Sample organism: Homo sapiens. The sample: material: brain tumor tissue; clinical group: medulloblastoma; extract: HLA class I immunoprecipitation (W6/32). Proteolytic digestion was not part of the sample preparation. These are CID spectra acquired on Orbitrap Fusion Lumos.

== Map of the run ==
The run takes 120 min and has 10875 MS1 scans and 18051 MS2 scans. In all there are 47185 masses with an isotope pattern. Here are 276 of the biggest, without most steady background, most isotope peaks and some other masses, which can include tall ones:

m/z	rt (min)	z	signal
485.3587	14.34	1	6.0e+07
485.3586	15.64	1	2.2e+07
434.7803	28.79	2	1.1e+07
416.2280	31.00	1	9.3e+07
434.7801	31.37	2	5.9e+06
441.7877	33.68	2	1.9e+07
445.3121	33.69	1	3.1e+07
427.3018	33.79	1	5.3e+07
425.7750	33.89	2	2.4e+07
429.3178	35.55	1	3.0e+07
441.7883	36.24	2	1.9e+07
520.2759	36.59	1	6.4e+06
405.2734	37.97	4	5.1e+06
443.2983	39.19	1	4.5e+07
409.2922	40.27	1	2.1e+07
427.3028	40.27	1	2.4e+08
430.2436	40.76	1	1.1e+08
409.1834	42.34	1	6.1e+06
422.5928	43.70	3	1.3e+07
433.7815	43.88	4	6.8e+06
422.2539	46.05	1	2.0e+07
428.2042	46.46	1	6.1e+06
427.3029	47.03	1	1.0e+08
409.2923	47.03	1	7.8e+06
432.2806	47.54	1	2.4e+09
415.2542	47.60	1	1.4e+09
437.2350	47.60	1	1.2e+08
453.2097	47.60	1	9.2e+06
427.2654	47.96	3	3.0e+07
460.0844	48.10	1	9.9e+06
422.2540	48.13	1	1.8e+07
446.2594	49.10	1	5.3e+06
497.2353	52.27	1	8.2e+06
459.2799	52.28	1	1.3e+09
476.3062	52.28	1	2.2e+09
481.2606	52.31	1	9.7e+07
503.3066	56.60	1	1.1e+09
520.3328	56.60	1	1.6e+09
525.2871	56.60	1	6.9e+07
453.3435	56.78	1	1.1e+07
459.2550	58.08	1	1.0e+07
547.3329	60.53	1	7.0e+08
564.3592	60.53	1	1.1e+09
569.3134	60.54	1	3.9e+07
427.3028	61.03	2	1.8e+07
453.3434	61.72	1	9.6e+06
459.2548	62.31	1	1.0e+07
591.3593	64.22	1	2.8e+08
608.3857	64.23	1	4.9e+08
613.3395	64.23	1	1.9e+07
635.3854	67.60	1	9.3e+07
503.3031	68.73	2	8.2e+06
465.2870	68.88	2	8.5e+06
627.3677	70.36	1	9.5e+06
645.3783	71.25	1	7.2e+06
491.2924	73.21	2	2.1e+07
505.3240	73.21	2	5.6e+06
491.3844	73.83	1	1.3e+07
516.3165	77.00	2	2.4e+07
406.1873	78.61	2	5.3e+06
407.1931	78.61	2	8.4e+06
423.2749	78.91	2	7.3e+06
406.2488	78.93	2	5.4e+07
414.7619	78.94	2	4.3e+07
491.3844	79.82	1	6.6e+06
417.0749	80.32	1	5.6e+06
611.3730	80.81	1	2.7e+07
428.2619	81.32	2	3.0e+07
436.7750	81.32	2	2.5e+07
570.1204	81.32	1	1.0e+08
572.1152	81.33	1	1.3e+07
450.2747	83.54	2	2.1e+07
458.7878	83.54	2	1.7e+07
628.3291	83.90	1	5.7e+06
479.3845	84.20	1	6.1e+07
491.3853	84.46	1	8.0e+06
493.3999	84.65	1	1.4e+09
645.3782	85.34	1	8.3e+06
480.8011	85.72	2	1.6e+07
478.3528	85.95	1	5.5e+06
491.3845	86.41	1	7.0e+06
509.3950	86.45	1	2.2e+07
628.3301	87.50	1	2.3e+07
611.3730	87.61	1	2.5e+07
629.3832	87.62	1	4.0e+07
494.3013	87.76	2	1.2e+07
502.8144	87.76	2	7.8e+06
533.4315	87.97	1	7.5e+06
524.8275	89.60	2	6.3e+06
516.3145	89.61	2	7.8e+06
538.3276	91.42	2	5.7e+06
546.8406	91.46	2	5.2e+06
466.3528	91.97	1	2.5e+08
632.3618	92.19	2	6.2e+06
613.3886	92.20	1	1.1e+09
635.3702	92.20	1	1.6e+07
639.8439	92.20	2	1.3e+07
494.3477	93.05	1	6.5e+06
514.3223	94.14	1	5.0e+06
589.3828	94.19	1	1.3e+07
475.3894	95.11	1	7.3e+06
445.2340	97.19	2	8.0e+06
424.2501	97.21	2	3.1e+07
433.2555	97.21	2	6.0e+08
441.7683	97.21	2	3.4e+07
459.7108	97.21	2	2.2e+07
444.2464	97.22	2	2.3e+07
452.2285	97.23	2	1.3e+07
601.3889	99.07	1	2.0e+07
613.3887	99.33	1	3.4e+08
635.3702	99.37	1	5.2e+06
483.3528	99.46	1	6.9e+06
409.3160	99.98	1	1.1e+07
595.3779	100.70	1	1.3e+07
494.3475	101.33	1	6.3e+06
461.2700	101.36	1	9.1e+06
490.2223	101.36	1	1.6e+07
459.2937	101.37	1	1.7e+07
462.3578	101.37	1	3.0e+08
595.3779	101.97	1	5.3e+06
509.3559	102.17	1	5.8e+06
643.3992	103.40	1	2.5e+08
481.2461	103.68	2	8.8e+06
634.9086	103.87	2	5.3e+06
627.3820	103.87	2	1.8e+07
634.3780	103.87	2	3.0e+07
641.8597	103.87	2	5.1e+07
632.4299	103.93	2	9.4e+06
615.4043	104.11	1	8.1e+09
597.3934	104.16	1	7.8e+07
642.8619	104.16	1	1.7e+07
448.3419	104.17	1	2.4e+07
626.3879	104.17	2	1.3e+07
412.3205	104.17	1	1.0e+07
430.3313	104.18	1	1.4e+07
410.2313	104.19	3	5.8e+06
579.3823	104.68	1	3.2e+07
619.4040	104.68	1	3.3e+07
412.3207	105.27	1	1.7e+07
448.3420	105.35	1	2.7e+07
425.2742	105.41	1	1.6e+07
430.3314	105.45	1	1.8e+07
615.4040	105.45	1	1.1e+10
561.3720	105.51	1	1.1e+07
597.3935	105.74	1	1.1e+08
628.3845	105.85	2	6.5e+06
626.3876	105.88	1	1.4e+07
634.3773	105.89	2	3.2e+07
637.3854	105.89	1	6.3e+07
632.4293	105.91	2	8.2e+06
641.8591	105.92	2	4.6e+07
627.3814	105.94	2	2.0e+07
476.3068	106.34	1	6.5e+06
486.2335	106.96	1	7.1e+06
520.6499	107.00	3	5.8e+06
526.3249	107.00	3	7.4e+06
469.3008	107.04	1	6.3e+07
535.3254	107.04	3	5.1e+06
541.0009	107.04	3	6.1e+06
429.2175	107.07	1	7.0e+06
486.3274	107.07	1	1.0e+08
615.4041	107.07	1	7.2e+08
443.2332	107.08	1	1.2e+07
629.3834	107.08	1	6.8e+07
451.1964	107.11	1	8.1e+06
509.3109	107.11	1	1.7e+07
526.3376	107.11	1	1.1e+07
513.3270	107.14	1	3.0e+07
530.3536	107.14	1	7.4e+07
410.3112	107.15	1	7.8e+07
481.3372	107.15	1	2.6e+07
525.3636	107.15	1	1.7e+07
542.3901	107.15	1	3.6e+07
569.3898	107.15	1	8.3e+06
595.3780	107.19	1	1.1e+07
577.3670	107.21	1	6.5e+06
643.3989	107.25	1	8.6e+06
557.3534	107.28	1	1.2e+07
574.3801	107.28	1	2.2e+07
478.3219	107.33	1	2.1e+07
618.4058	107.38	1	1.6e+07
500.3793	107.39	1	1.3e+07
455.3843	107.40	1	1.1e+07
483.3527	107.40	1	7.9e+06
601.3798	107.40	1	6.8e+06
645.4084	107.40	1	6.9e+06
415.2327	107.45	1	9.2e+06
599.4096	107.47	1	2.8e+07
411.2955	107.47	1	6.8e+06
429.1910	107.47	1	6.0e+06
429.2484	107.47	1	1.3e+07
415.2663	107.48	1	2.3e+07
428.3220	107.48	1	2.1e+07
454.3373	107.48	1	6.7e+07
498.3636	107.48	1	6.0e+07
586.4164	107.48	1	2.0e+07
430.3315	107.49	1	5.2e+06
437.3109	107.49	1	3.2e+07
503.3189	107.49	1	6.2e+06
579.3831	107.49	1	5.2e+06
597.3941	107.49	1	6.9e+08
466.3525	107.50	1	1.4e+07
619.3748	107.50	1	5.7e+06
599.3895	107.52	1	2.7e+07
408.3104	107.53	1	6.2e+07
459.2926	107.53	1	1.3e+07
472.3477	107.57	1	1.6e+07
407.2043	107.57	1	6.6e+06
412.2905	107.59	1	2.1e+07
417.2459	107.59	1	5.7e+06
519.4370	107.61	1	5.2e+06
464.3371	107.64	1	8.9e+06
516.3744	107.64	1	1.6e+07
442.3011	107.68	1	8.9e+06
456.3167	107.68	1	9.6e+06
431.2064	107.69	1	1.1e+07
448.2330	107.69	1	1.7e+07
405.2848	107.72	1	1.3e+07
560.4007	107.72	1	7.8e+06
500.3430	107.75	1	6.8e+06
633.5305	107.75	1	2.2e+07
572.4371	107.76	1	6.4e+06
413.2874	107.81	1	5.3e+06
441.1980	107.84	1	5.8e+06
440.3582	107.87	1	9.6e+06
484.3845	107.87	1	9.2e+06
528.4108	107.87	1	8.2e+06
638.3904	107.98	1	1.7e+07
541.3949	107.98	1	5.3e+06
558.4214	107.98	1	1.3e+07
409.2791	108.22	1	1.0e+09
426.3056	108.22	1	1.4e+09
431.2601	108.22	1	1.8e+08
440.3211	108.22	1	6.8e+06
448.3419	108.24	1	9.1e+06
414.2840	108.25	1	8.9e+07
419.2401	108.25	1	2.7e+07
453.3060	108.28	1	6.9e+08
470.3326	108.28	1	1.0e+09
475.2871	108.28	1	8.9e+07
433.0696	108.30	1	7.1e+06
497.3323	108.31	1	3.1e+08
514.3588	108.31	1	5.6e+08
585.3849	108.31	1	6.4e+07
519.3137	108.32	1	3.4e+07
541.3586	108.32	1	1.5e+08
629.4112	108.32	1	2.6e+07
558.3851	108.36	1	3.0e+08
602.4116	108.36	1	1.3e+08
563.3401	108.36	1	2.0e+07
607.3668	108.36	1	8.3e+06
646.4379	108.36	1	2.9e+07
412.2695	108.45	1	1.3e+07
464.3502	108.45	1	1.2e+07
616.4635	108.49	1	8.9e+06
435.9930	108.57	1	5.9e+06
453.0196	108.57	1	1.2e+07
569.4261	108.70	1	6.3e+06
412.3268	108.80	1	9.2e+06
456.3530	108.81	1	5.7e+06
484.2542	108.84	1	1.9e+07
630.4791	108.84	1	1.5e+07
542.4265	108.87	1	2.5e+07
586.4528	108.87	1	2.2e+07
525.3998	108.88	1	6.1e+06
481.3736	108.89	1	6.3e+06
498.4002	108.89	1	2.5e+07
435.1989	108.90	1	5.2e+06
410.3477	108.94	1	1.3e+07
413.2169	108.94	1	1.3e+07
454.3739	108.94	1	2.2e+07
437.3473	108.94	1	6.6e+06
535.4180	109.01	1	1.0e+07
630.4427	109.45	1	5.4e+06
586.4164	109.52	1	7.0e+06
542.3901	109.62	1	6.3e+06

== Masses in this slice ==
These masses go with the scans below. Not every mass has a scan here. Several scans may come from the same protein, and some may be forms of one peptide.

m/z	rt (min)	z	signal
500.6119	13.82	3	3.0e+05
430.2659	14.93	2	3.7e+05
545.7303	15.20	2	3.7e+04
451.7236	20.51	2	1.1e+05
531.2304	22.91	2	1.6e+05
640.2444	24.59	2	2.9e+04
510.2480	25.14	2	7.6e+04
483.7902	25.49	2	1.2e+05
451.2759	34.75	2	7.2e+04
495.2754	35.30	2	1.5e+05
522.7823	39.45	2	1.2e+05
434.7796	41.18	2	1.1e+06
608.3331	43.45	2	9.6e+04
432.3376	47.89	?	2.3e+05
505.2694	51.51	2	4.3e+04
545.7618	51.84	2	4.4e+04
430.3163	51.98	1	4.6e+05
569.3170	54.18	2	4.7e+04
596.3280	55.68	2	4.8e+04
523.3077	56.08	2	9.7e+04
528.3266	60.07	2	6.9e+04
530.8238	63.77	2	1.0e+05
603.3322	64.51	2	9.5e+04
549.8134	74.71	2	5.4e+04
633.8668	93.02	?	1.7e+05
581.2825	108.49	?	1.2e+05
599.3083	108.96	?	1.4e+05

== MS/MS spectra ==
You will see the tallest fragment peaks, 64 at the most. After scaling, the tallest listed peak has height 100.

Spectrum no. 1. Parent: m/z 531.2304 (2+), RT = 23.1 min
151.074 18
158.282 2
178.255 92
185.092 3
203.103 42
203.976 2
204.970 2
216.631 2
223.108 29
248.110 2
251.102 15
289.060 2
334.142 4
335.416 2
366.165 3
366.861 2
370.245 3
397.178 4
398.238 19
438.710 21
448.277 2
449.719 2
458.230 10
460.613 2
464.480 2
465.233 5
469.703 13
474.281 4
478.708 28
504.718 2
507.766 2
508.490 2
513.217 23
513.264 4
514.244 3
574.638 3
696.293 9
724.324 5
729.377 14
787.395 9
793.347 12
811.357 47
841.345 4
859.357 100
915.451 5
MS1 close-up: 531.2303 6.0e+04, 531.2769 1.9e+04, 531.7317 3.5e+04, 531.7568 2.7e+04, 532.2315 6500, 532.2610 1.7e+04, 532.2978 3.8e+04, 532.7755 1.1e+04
Ions assigned: y2-H2O at 185.092 | y2 at 203.103 | a2 at 223.108 | b2 at 251.102 | y3 at 366.165 | y7-H2O^2 at 397.178 | b8-H2O^2 at 469.703 | b8^2 at 478.708 | b6 at 696.293 | y6 at 724.324 | y7-H2O at 793.347 | y7 at 811.357 | b7-H2O at 841.345 | b7 at 859.357
Proposed peptides: {"SYSSRDYPS": "99%"}
Source protein: RNA-binding motif protein, X chromosome (RBMX, P38159) (or a close relative)

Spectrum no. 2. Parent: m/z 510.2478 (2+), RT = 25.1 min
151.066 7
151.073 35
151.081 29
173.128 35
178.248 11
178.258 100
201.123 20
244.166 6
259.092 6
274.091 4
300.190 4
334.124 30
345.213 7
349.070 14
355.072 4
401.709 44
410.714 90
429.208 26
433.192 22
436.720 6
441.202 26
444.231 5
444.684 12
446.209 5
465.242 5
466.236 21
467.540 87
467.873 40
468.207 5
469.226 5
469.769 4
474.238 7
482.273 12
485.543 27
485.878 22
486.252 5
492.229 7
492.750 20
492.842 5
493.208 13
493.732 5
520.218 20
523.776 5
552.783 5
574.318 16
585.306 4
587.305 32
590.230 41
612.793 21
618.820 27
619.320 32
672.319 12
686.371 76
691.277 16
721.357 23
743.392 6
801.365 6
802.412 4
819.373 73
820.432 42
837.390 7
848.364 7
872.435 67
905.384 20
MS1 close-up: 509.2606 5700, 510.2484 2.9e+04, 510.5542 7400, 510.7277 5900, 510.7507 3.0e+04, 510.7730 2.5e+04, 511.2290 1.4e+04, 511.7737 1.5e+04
Ions assigned: a2 at 173.128 | b2 at 201.123 | y2-H2O at 259.092 | y3 at 334.124 | y4 at 433.192 | b8^2 at 436.720 | KEEV internal at 486.252 | b5 at 587.305 | b6 at 686.371 | y6 at 691.277 | b7 at 743.392 | y7-H2O at 801.365 | y7 at 819.373 | b8 at 872.435
Proposed peptides: {"SLKEEVGEE": "99%"}
Source protein: Myosin-9 (MYH9, P35579)

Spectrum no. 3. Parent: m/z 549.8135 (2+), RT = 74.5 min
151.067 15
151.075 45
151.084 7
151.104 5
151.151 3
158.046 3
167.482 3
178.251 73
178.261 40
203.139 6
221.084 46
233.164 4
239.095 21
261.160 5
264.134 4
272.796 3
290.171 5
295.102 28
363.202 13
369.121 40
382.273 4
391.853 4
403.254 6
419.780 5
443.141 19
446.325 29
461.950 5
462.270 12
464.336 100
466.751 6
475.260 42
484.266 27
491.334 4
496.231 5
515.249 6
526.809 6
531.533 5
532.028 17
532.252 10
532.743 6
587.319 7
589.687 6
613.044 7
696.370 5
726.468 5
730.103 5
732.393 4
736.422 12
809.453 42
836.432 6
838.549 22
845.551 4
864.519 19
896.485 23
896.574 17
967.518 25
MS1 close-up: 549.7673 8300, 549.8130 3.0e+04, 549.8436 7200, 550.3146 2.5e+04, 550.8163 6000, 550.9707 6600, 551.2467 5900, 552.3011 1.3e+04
Ions assigned: y2 at 203.139 | y3 at 290.171 | b3 at 363.202 | y4 at 403.254 | b4 at 462.270 | b9-H2O^2 at 475.260 | b9^2 at 484.266 | b6 at 696.370 | y7 at 736.422 | b7 at 809.453 | y8 at 864.519 | b8 at 896.485 | b9 at 967.518
Proposed peptides: {"SFKVSFLSAL": "99%"}
Source protein: Apolipoprotein A-I (APOA1, P02647)

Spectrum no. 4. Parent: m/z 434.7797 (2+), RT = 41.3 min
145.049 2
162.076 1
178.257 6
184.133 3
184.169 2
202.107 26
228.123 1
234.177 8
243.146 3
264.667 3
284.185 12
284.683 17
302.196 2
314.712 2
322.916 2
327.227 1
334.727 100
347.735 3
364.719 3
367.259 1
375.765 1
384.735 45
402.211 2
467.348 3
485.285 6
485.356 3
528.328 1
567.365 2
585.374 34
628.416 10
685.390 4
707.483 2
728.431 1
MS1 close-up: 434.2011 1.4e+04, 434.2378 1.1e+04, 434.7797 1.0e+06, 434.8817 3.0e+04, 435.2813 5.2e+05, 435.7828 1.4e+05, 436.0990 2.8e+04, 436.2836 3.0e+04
Ions assigned: nothing assigned
Proposed peptides: unassigned

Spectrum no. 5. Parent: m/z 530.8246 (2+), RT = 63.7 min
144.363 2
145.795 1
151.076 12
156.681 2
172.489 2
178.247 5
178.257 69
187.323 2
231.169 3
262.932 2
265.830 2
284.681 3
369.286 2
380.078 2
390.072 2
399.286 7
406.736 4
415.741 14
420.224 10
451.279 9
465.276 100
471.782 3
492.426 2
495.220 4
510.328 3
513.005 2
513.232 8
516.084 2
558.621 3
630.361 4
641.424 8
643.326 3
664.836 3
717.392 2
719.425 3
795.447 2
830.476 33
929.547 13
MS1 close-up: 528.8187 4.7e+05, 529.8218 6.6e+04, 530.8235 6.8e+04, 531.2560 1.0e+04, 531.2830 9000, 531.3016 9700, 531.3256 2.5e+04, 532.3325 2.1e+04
Ions assigned: y2 at 231.169 | b7-H2O^2 at 406.736 | b7^2 at 415.741 | b3 at 420.224 | b8^2 at 465.276 | PISLV internal at 510.328 | b5 at 630.361 | y6 at 641.424 | b6 at 717.392 | b7 at 830.476 | b8 at 929.547
Proposed peptides: {"KQYPISLVL": "98%"}
Source protein: ATP-dependent RNA helicase DDX3X (DDX3X, O00571) (or a close relative)

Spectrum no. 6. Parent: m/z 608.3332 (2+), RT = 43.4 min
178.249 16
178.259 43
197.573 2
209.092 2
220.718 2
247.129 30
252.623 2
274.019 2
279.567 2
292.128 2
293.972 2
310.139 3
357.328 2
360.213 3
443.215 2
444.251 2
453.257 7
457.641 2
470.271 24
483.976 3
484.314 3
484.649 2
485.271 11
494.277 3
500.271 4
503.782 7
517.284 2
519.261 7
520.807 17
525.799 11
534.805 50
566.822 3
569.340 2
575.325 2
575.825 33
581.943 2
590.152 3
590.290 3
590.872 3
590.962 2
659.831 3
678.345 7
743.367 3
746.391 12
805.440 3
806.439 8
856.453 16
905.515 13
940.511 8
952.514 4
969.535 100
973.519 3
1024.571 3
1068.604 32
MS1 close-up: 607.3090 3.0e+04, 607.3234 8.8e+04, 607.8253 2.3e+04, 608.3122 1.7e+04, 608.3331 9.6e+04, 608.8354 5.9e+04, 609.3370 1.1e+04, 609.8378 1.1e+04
Ions assigned: y2 at 247.129 | y3 at 360.213 | b5 at 470.271 | b10^2 at 485.271 | b11-H2O^2 at 525.799 | b11^2 at 534.805 | b8 at 743.367 | y7 at 746.391 | b9 at 856.453 | b10-NH3 at 952.514 | b10 at 969.535 | y10 at 973.519 | b11 at 1068.604
Proposed peptides: {"KNAGVEGSLIVE": "99%"}
Source protein: 60 kDa heat shock protein, mitochondrial (HSPD1, P10809)

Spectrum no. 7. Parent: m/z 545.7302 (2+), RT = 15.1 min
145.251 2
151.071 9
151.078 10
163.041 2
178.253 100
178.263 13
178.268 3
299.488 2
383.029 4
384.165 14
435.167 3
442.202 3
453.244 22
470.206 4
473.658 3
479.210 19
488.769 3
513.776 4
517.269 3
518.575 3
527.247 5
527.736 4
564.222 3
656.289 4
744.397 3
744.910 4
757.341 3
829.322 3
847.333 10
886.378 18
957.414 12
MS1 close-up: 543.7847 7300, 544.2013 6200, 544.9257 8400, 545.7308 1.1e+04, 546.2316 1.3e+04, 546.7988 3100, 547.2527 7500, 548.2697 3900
Ions assigned: y4 at 435.167 | b9-H2O^2 at 470.206 | b9^2 at 479.210 | b5 at 527.247 | y5 at 564.222 | b6 at 656.289 | b7 at 757.341 | y8-H2O at 829.322 | y8 at 847.333 | b8 at 886.378 | b9 at 957.414
Proposed peptides: {"KDPADETEAD": "99%"}
Source protein: Stathmin (STMN1, P16949)

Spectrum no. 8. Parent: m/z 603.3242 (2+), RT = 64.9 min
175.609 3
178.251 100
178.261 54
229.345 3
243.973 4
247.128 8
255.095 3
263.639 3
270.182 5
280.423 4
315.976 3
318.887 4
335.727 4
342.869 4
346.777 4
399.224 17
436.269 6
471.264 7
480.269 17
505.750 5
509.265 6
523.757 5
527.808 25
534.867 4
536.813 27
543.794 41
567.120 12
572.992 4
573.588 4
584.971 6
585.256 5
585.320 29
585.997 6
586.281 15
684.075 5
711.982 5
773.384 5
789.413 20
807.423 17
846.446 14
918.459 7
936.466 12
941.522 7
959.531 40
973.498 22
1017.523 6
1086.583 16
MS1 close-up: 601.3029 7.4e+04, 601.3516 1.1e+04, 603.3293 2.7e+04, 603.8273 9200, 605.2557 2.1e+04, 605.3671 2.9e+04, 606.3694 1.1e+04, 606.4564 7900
Ions assigned: b3 at 270.182 | b4 at 399.224 | b7 at 773.384 | y7-H2O at 789.413 | y7 at 807.423 | y8-H2O at 918.459 | y8 at 936.466 | b9 at 973.498 | y9-H2O at 1017.523 | b10 at 1086.583
Proposed peptides: {"AVVEPYNSILT": "99%"}
Source protein: Tubulin alpha-1A chain (TUBA1A, Q71U36) (or a close relative)

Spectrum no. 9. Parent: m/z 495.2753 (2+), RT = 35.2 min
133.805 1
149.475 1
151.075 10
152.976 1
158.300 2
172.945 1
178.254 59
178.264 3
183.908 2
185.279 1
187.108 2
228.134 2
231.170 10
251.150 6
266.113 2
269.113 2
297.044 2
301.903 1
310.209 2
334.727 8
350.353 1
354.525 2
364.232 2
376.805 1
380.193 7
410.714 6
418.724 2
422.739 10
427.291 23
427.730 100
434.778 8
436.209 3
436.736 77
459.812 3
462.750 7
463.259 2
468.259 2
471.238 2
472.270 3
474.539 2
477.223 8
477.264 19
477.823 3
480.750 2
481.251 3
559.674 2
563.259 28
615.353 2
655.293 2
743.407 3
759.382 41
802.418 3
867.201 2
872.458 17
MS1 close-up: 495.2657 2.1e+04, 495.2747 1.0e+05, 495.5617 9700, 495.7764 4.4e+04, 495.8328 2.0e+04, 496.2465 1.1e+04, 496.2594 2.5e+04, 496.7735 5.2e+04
Ions assigned: y2 at 231.170 | PVL internal at 310.209 | b7^2 at 380.193 | y4 at 427.291 | b8-H2O^2 at 427.730 | b8^2 at 436.736 | b5 at 563.259 | b7 at 759.382 | b8 at 872.458
Proposed peptides: {"RM(+15.99)TGTPVLV": "60%"}
Source protein: Kelch-like protein 42 (KLHL42, Q9P2K6), if the peptide is right

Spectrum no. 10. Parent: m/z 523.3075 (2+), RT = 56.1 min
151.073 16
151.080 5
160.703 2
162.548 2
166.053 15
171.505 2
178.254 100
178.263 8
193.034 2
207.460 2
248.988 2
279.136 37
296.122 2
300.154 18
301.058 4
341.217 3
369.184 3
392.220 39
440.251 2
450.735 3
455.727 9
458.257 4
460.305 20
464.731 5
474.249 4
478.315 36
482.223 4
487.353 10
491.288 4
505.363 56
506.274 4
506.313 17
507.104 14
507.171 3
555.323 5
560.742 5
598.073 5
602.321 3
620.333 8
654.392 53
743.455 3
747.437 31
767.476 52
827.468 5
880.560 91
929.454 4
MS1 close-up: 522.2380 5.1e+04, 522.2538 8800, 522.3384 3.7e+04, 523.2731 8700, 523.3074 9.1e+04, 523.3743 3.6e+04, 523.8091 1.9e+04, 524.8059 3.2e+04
Ions assigned: y1 at 166.053 | y2 at 279.136 | y3 at 392.220 | y4 at 491.288 | b5 at 555.323 | y5-H2O at 602.321 | y5 at 620.333 | b6 at 654.392 | b7 at 767.476 | b8 at 880.560
Proposed peptides: {"GRIVEVLLM(+15.99)": "99%"}
Source protein: RNA-binding motif protein, X chromosome (RBMX, P38159) (or a close relative)

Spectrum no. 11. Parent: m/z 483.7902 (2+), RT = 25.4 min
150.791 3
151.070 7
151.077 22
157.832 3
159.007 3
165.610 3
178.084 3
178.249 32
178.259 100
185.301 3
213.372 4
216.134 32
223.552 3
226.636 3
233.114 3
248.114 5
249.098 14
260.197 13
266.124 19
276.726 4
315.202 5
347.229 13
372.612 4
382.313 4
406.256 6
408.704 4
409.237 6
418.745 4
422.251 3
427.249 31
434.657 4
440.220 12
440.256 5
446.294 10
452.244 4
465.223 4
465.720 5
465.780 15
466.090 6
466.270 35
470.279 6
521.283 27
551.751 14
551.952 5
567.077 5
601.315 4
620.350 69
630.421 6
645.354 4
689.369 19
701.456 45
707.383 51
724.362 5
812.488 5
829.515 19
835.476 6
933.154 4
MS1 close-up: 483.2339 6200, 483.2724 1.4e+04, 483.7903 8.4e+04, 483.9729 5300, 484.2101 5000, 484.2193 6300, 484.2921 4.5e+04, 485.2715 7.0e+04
Ions assigned: SK internal at 216.134 | b2-H2O at 248.114 | b2-NH3 at 249.098 | y2 at 260.197 | b2 at 266.124 | VSK internal at 315.202 | y3 at 347.229 | y8-H2O^2 at 406.256 | b8-H2O^2 at 409.237 | y4 at 446.294 | b5 at 521.283 | b6 at 620.350 | y6 at 630.421 | b7-H2O at 689.369 | y7 at 701.456 | b7 at 707.383 | y8-NH3 at 812.488 | y8 at 829.515 | b8 at 835.476
Proposed peptides: {"HQAAIVSKI": "99%"}
Source protein: Caldesmon (CALD1, Q05682)

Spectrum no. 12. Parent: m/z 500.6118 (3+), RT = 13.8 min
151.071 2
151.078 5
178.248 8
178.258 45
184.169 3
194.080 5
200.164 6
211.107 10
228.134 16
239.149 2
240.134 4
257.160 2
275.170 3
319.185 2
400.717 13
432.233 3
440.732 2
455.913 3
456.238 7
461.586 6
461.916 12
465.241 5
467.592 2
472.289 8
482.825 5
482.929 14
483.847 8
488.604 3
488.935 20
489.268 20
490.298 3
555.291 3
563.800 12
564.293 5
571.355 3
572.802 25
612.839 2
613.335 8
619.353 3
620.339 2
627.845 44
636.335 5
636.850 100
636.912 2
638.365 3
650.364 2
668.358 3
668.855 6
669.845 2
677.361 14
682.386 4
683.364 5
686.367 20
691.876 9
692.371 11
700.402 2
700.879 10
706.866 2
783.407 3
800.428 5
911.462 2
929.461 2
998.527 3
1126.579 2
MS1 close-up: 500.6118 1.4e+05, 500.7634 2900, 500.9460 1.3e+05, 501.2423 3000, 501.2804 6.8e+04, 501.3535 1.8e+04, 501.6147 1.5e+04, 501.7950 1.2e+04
Ions assigned: b2-NH3 at 211.107 | b2 at 228.134 | y2-H2O at 257.160 | y2 at 275.170 | y5^2 at 319.185 | y6^2 at 400.717 | b7^2 at 432.233 | y7-H2O^2 at 456.238 | y7^2 at 465.241 | y11^3 at 467.592 | y4-H2O at 472.289 | y4 at 490.298 | y9-H2O^2 at 563.800 | y9-NH3^2 at 564.293 | b5 at 571.355 | y9^2 at 572.802 | b10^2 at 613.335 | y5-H2O at 619.353 | y5-NH3 at 620.339 | y10-H2O^2 at 627.845 | y10^2 at 636.850 | b11-H2O^2 at 668.358 | b11-NH3^2 at 668.855 | b11^2 at 677.361 | b6-H2O at 682.386 | b6-NH3 at 683.364 | y11-H2O^2 at 691.876 | y11-NH3^2 at 692.371 | b6 at 700.402 | y11^2 at 700.879 | y6-NH3 at 783.407 | y6 at 800.428 | y7-H2O at 911.462 | y9-H2O at 1126.579
Proposed peptides: {"VQKSKEYFSKQK": "99%"}
Source protein: Peroxiredoxin-1 (PRDX1, Q06830)

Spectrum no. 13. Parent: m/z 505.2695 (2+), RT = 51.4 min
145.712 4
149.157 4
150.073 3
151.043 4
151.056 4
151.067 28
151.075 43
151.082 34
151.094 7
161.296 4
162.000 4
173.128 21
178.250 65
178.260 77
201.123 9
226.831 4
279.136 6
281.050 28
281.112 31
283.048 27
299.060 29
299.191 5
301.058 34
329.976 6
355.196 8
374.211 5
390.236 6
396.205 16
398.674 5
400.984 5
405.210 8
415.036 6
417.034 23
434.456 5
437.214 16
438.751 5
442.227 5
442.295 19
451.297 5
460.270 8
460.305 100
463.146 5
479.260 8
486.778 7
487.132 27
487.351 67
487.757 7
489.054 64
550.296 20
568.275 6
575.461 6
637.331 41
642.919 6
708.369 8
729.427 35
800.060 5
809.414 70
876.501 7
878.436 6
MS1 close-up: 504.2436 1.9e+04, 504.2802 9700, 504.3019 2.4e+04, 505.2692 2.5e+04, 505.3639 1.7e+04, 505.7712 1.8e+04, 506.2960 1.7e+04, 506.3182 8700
Ions assigned: a2 at 173.128 | b2 at 201.123 | y2 at 281.112 | b4-H2O at 355.196 | y7-H2O^2 at 396.205 | y7^2 at 405.210 | y3 at 437.214 | b8^2 at 438.751 | b5-H2O at 442.227 | y4 at 550.296 | y5 at 637.331 | y6 at 708.369 | b7 at 729.427 | y7 at 809.414 | b8 at 876.501
Proposed peptides: {"SITASLRFD": "99%"}
Source protein: Tubulin alpha-1A chain (TUBA1A, Q71U36) (or a close relative)

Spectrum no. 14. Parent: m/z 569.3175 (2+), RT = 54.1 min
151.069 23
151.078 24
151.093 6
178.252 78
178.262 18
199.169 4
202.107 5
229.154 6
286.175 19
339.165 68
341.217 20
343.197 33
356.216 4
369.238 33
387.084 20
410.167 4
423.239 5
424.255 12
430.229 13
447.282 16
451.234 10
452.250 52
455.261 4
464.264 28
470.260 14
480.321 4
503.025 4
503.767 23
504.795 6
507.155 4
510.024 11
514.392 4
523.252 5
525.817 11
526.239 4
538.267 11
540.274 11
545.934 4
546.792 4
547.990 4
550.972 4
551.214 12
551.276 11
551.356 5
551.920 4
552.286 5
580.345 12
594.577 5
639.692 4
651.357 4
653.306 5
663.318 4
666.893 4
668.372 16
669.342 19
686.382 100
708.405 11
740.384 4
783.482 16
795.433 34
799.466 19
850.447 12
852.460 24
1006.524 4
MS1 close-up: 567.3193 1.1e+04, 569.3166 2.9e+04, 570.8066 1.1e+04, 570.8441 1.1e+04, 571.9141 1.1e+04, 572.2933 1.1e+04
Ions assigned: nothing assigned
Proposed peptides: no confident match

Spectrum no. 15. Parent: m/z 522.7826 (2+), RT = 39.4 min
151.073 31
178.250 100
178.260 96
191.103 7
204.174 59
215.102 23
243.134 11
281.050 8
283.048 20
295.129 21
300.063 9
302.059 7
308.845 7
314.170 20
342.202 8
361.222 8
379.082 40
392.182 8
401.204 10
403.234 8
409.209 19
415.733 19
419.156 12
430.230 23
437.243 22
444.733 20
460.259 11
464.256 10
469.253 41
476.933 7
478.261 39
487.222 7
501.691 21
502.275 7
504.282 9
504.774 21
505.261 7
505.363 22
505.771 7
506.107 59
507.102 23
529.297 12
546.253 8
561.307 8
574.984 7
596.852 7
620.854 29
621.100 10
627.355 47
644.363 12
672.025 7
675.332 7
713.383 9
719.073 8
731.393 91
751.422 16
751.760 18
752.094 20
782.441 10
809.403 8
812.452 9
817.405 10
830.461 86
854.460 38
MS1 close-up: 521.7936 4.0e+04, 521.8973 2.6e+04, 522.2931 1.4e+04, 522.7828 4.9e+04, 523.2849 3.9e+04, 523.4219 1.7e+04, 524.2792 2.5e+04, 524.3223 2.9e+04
Ions assigned: y2 at 191.103 | b2 at 215.102 | b3 at 314.170 | b4 at 401.204 | y8^2 at 415.733 | DVSK internal at 430.230 | b9-H2O^2 at 469.253 | b9^2 at 478.261 | b5 at 529.297 | y6 at 644.363 | y7-H2O at 713.383 | y7 at 731.393 | y8-H2O at 812.452 | y8 at 830.461 | b8 at 854.460
Proposed peptides: {"VDVSKPDLTA": "99%"}
Source protein: Vimentin (VIM, P08670)

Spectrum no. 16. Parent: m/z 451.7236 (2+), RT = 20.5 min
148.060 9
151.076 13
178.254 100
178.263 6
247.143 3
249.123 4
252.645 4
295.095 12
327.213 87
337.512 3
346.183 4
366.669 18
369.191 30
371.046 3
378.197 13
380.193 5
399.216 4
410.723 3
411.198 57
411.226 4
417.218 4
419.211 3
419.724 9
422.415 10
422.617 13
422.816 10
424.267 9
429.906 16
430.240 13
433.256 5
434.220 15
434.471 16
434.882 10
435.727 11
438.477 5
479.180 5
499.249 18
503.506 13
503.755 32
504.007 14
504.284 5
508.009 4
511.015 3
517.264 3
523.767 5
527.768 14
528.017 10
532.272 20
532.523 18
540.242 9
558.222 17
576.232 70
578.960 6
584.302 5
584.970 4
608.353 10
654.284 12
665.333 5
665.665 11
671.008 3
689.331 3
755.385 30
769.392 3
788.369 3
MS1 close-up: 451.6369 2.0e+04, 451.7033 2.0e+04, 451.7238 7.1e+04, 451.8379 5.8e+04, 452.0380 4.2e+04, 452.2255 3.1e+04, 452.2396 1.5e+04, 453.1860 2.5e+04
Ions assigned: y1 at 148.060 | y2 at 295.095 | b3 at 327.213 | b7-H2O^2 at 369.191 | b7^2 at 378.197 | p-CH4SO^2 at 419.724 | b4 at 424.267 | y4 at 479.180 | y5-H2O at 558.222 | y5 at 576.232 | b6 at 608.353 | b7 at 755.385
Proposed peptides: {"RGLPPSM(+15.99)E": "90%"}
Source protein: RNA-binding motif protein, X chromosome (RBMX, P38159)

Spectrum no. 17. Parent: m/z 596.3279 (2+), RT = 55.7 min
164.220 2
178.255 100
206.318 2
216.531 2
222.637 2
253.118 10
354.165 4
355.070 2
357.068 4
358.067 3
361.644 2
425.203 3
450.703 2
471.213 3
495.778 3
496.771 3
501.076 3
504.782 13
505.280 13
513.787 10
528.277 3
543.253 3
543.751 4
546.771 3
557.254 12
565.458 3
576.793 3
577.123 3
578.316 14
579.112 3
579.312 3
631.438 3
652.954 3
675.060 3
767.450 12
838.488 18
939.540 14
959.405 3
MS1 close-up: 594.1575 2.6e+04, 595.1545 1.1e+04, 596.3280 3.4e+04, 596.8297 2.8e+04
Ions assigned: y2 at 253.118 | y3 at 354.165 | y4 at 425.203 | b11-H2O^2 at 504.782 | b11-H2O^2 isotope at 505.280 | b11^2 at 513.787 | b8 at 767.450 | b9 at 838.488 | b10 at 939.540
Proposed peptides: {"GRVGNLGLATSF": "90%"}
Source protein: ATP-dependent RNA helicase DDX3X (DDX3X, O00571) (or a close relative)

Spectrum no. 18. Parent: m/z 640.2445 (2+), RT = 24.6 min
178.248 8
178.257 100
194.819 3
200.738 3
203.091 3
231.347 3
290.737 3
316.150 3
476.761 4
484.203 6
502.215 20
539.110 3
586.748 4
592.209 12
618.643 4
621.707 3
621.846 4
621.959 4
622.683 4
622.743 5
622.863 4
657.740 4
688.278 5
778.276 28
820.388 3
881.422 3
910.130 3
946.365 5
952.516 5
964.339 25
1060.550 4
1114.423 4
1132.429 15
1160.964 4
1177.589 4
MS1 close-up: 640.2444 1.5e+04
Ions assigned: b3 at 316.150 | b5-H2O at 484.203 | b5 at 502.215 | y5 at 592.209 | b7 at 688.278 | y7 at 778.276 | b9 at 946.365 | y9 at 964.339 | b11-H2O at 1114.423 | b11 at 1132.429
Proposed peptides: {"SVEGEGEEEGEE": "90%"}
Source protein: Tubulin alpha-1A chain (TUBA1A, Q71U36) (or a close relative)

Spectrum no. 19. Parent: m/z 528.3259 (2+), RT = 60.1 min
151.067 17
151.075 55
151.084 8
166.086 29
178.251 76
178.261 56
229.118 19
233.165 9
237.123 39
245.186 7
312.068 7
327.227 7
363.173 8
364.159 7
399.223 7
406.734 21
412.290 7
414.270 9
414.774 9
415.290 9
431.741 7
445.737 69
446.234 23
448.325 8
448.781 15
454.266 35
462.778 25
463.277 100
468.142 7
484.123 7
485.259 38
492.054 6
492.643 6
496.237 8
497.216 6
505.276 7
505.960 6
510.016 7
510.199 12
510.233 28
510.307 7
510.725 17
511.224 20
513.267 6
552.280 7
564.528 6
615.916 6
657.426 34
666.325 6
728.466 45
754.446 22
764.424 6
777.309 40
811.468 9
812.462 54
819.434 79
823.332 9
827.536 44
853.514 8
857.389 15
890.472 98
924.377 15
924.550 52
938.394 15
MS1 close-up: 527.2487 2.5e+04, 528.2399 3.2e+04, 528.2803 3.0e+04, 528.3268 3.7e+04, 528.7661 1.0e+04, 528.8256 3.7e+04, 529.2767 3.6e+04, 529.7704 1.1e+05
Ions assigned: b2 at 229.118 | y2 at 245.186 | b4 at 399.223 | KIGI internal at 412.290 | y8^2 at 414.270 | y8^2 isotope at 414.774 | y4 at 415.290 | b9-NH3^2 at 454.266 | b9^2 at 462.778 | b5-NH3 at 496.237 | b5 at 513.267 | y6 at 657.426 | y7 at 728.466 | b7 at 754.446 | b8 at 811.468 | y8 at 827.536 | b9 at 924.550
Proposed peptides: {"LDVANKIGII": "99%"}
Source protein: Large ribosomal subunit protein uL23 (RPL23A, P62750)

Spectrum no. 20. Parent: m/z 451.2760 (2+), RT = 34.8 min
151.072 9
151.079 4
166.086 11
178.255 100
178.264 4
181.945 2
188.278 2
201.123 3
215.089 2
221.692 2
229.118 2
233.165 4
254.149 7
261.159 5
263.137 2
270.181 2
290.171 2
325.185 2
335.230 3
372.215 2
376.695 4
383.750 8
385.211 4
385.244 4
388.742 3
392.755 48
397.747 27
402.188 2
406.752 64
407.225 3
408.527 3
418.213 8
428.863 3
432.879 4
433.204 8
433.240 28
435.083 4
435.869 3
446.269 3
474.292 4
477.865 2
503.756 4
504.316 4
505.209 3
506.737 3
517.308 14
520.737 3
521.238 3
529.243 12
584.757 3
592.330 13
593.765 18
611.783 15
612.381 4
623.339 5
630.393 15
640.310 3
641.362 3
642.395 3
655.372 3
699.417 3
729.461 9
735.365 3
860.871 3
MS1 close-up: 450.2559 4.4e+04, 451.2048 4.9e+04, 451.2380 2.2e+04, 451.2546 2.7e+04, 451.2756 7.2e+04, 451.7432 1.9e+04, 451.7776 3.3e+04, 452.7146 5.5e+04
Ions assigned: b3-H2O at 254.149 | y3 at 290.171 | b4 at 385.244 | b8-H2O^2 at 397.747 | b8^2 at 406.752 | y4 at 446.269 | y5 at 517.308 | b6 at 612.381 | y6 at 630.393 | b7 at 699.417 | y7 at 729.461
Proposed peptides: {"ATVLARSIA": "99%"}
Source protein: 60 kDa heat shock protein, mitochondrial (HSPD1, P10809)

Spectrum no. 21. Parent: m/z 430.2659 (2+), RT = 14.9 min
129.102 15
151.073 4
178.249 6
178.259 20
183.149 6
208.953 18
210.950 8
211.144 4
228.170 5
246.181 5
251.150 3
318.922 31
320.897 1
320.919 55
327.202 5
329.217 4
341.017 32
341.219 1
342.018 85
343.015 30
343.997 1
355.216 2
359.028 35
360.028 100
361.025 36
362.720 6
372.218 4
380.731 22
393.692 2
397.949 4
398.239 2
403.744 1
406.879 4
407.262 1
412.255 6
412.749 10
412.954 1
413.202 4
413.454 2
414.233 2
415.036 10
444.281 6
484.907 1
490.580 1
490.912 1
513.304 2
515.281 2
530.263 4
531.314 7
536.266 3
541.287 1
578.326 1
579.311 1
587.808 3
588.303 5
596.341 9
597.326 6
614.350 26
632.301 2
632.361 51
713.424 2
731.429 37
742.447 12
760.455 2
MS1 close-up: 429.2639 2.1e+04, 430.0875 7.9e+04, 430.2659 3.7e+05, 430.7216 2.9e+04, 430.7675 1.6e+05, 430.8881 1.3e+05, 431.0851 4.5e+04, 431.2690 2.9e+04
Ions assigned: b2-NH3 at 211.144 | b2 at 228.170 | y2 at 246.181 | PTK internal at 327.202 | b3 at 329.217 | b7-H2O^2 at 362.720 | b4-H2O at 398.239 | SPTK internal at 414.233 | y4 at 444.281 | b5 at 513.304 | y5 at 531.314 | b6-H2O at 596.341 | b6-NH3 at 597.326 | b6 at 614.350 | y6 at 632.361 | y7-H2O at 713.424 | y7 at 731.429 | b7 at 742.447
Proposed peptides: {"KVTSPTKV": "99%"}
Source protein: Caldesmon (CALD1, Q05682)

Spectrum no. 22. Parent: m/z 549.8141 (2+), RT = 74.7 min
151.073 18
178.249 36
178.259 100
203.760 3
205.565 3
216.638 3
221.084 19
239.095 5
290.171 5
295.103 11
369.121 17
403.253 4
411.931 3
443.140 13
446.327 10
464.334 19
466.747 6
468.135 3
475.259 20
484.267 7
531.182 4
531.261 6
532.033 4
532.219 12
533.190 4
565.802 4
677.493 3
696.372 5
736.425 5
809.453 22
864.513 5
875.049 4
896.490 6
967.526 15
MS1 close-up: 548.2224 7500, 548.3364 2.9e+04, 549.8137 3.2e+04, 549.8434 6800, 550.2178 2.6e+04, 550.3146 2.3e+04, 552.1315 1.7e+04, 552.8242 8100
The same precursor as scan 3 and at about the same time. The peaks in common include scan 3's b7, b8, b9, b9^2, y3, y4, y7 and y8.
Ions assigned: y3 at 290.171 | y4 at 403.253 | b9-H2O^2 at 475.259 | b9^2 at 484.267 | b6 at 696.372 | y7 at 736.425 | b7 at 809.453 | y8 at 864.513 | b8 at 896.490 | b9 at 967.526
Proposed peptides: {"SFKVSFLSAL": "99%"}
Source protein: Apolipoprotein A-I (APOA1, P02647)

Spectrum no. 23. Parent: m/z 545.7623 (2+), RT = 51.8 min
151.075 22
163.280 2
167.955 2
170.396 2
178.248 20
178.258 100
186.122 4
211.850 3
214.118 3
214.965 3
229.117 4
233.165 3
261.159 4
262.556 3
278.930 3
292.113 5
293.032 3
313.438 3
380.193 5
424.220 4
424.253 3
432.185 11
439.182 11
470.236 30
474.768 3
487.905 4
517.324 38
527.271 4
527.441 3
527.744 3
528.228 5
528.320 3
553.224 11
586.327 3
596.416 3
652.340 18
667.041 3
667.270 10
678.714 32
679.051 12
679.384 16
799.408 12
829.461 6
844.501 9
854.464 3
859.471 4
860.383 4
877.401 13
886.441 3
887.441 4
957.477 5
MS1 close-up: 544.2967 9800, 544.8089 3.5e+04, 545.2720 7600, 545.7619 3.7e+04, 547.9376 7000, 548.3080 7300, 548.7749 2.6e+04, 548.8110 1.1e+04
Ions assigned: a2 at 186.122 | b2 at 214.118 | y3 at 292.113 | b4 at 424.253 | y4 at 439.182 | y5 at 553.224 | b6 at 652.340 | y6 at 667.270 | b7 at 799.408 | y8-NH3 at 860.383 | y8 at 877.401 | b8 at 886.441 | b9 at 957.477
Proposed peptides: {"NVPLNNFSAD": "99%"}
Source protein: NADH dehydrogenase [ubiquinone] 1 alpha subcomplex subunit 2 (NDUFA2, O43678)

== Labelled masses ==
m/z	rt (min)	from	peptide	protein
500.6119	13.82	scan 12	VQKSKEYFSKQK	PRDX1
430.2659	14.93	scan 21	KVTSPTKV	CALD1
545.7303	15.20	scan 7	KDPADETEAD	STMN1
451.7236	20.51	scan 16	RGLPPSM(+15.99)E	RBMX
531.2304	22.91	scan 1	SYSSRDYPS	RBMX (or a close relative)
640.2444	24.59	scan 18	SVEGEGEEEGEE	TUBA1A (or a close relative)
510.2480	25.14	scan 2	SLKEEVGEE	MYH9
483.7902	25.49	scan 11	HQAAIVSKI	CALD1
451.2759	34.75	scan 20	ATVLARSIA	HSPD1
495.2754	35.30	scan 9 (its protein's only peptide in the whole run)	RM(+15.99)TGTPVLV (uncertain)	KLHL42, if the peptide is right (rests on one peptide)
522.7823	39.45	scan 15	VDVSKPDLTA	VIM
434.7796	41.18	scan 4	unassigned	-
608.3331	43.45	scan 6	KNAGVEGSLIVE	HSPD1
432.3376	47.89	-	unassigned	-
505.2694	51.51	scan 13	SITASLRFD	TUBA1A (or a close relative)
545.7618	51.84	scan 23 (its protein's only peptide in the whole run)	NVPLNNFSAD	NDUFA2 (rests on one peptide)
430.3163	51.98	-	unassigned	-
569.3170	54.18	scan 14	unassigned	-
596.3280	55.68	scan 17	GRVGNLGLATSF	DDX3X (or a close relative)
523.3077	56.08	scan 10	GRIVEVLLM(+15.99)	RBMX (or a close relative)
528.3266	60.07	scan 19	LDVANKIGII	RPL23A
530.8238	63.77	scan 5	KQYPISLVL	DDX3X (or a close relative)
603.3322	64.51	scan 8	AVVEPYNSILT	TUBA1A (or a close relative)
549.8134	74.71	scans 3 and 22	SFKVSFLSAL	APOA1
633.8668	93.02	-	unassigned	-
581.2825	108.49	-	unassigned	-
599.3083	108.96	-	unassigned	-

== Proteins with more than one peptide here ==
- Scans 1, 10 and 16: 3 peptides of RNA-binding motif protein, X chromosome (RBMX, P38159). These scans cover residues 32-40, 219-227 and 347-354 of its 391 residues. 2 of the peptides could also come from a close relative.
- Scans 5 and 17: 2 peptides of ATP-dependent RNA helicase DDX3X (DDX3X, O00571). These scans cover residues 264-272 and 533-544 of its 662 residues. Each could also come from a close relative.
- Scans 6 and 20: 2 peptides of 60 kDa heat shock protein, mitochondrial (HSPD1, P10809). These scans cover residues 116-124 and 481-492 of its 573 residues.
- Scans 8, 13 and 18: 3 peptides of Tubulin alpha-1A chain (TUBA1A, Q71U36). These scans cover residues 180-190, 237-245 and 439-450 of its 451 residues. Each could also come from a close relative.
- Scans 11 and 21: 2 peptides of Caldesmon (CALD1, Q05682). These scans cover residues 667-675 and 786-793 of its 793 residues.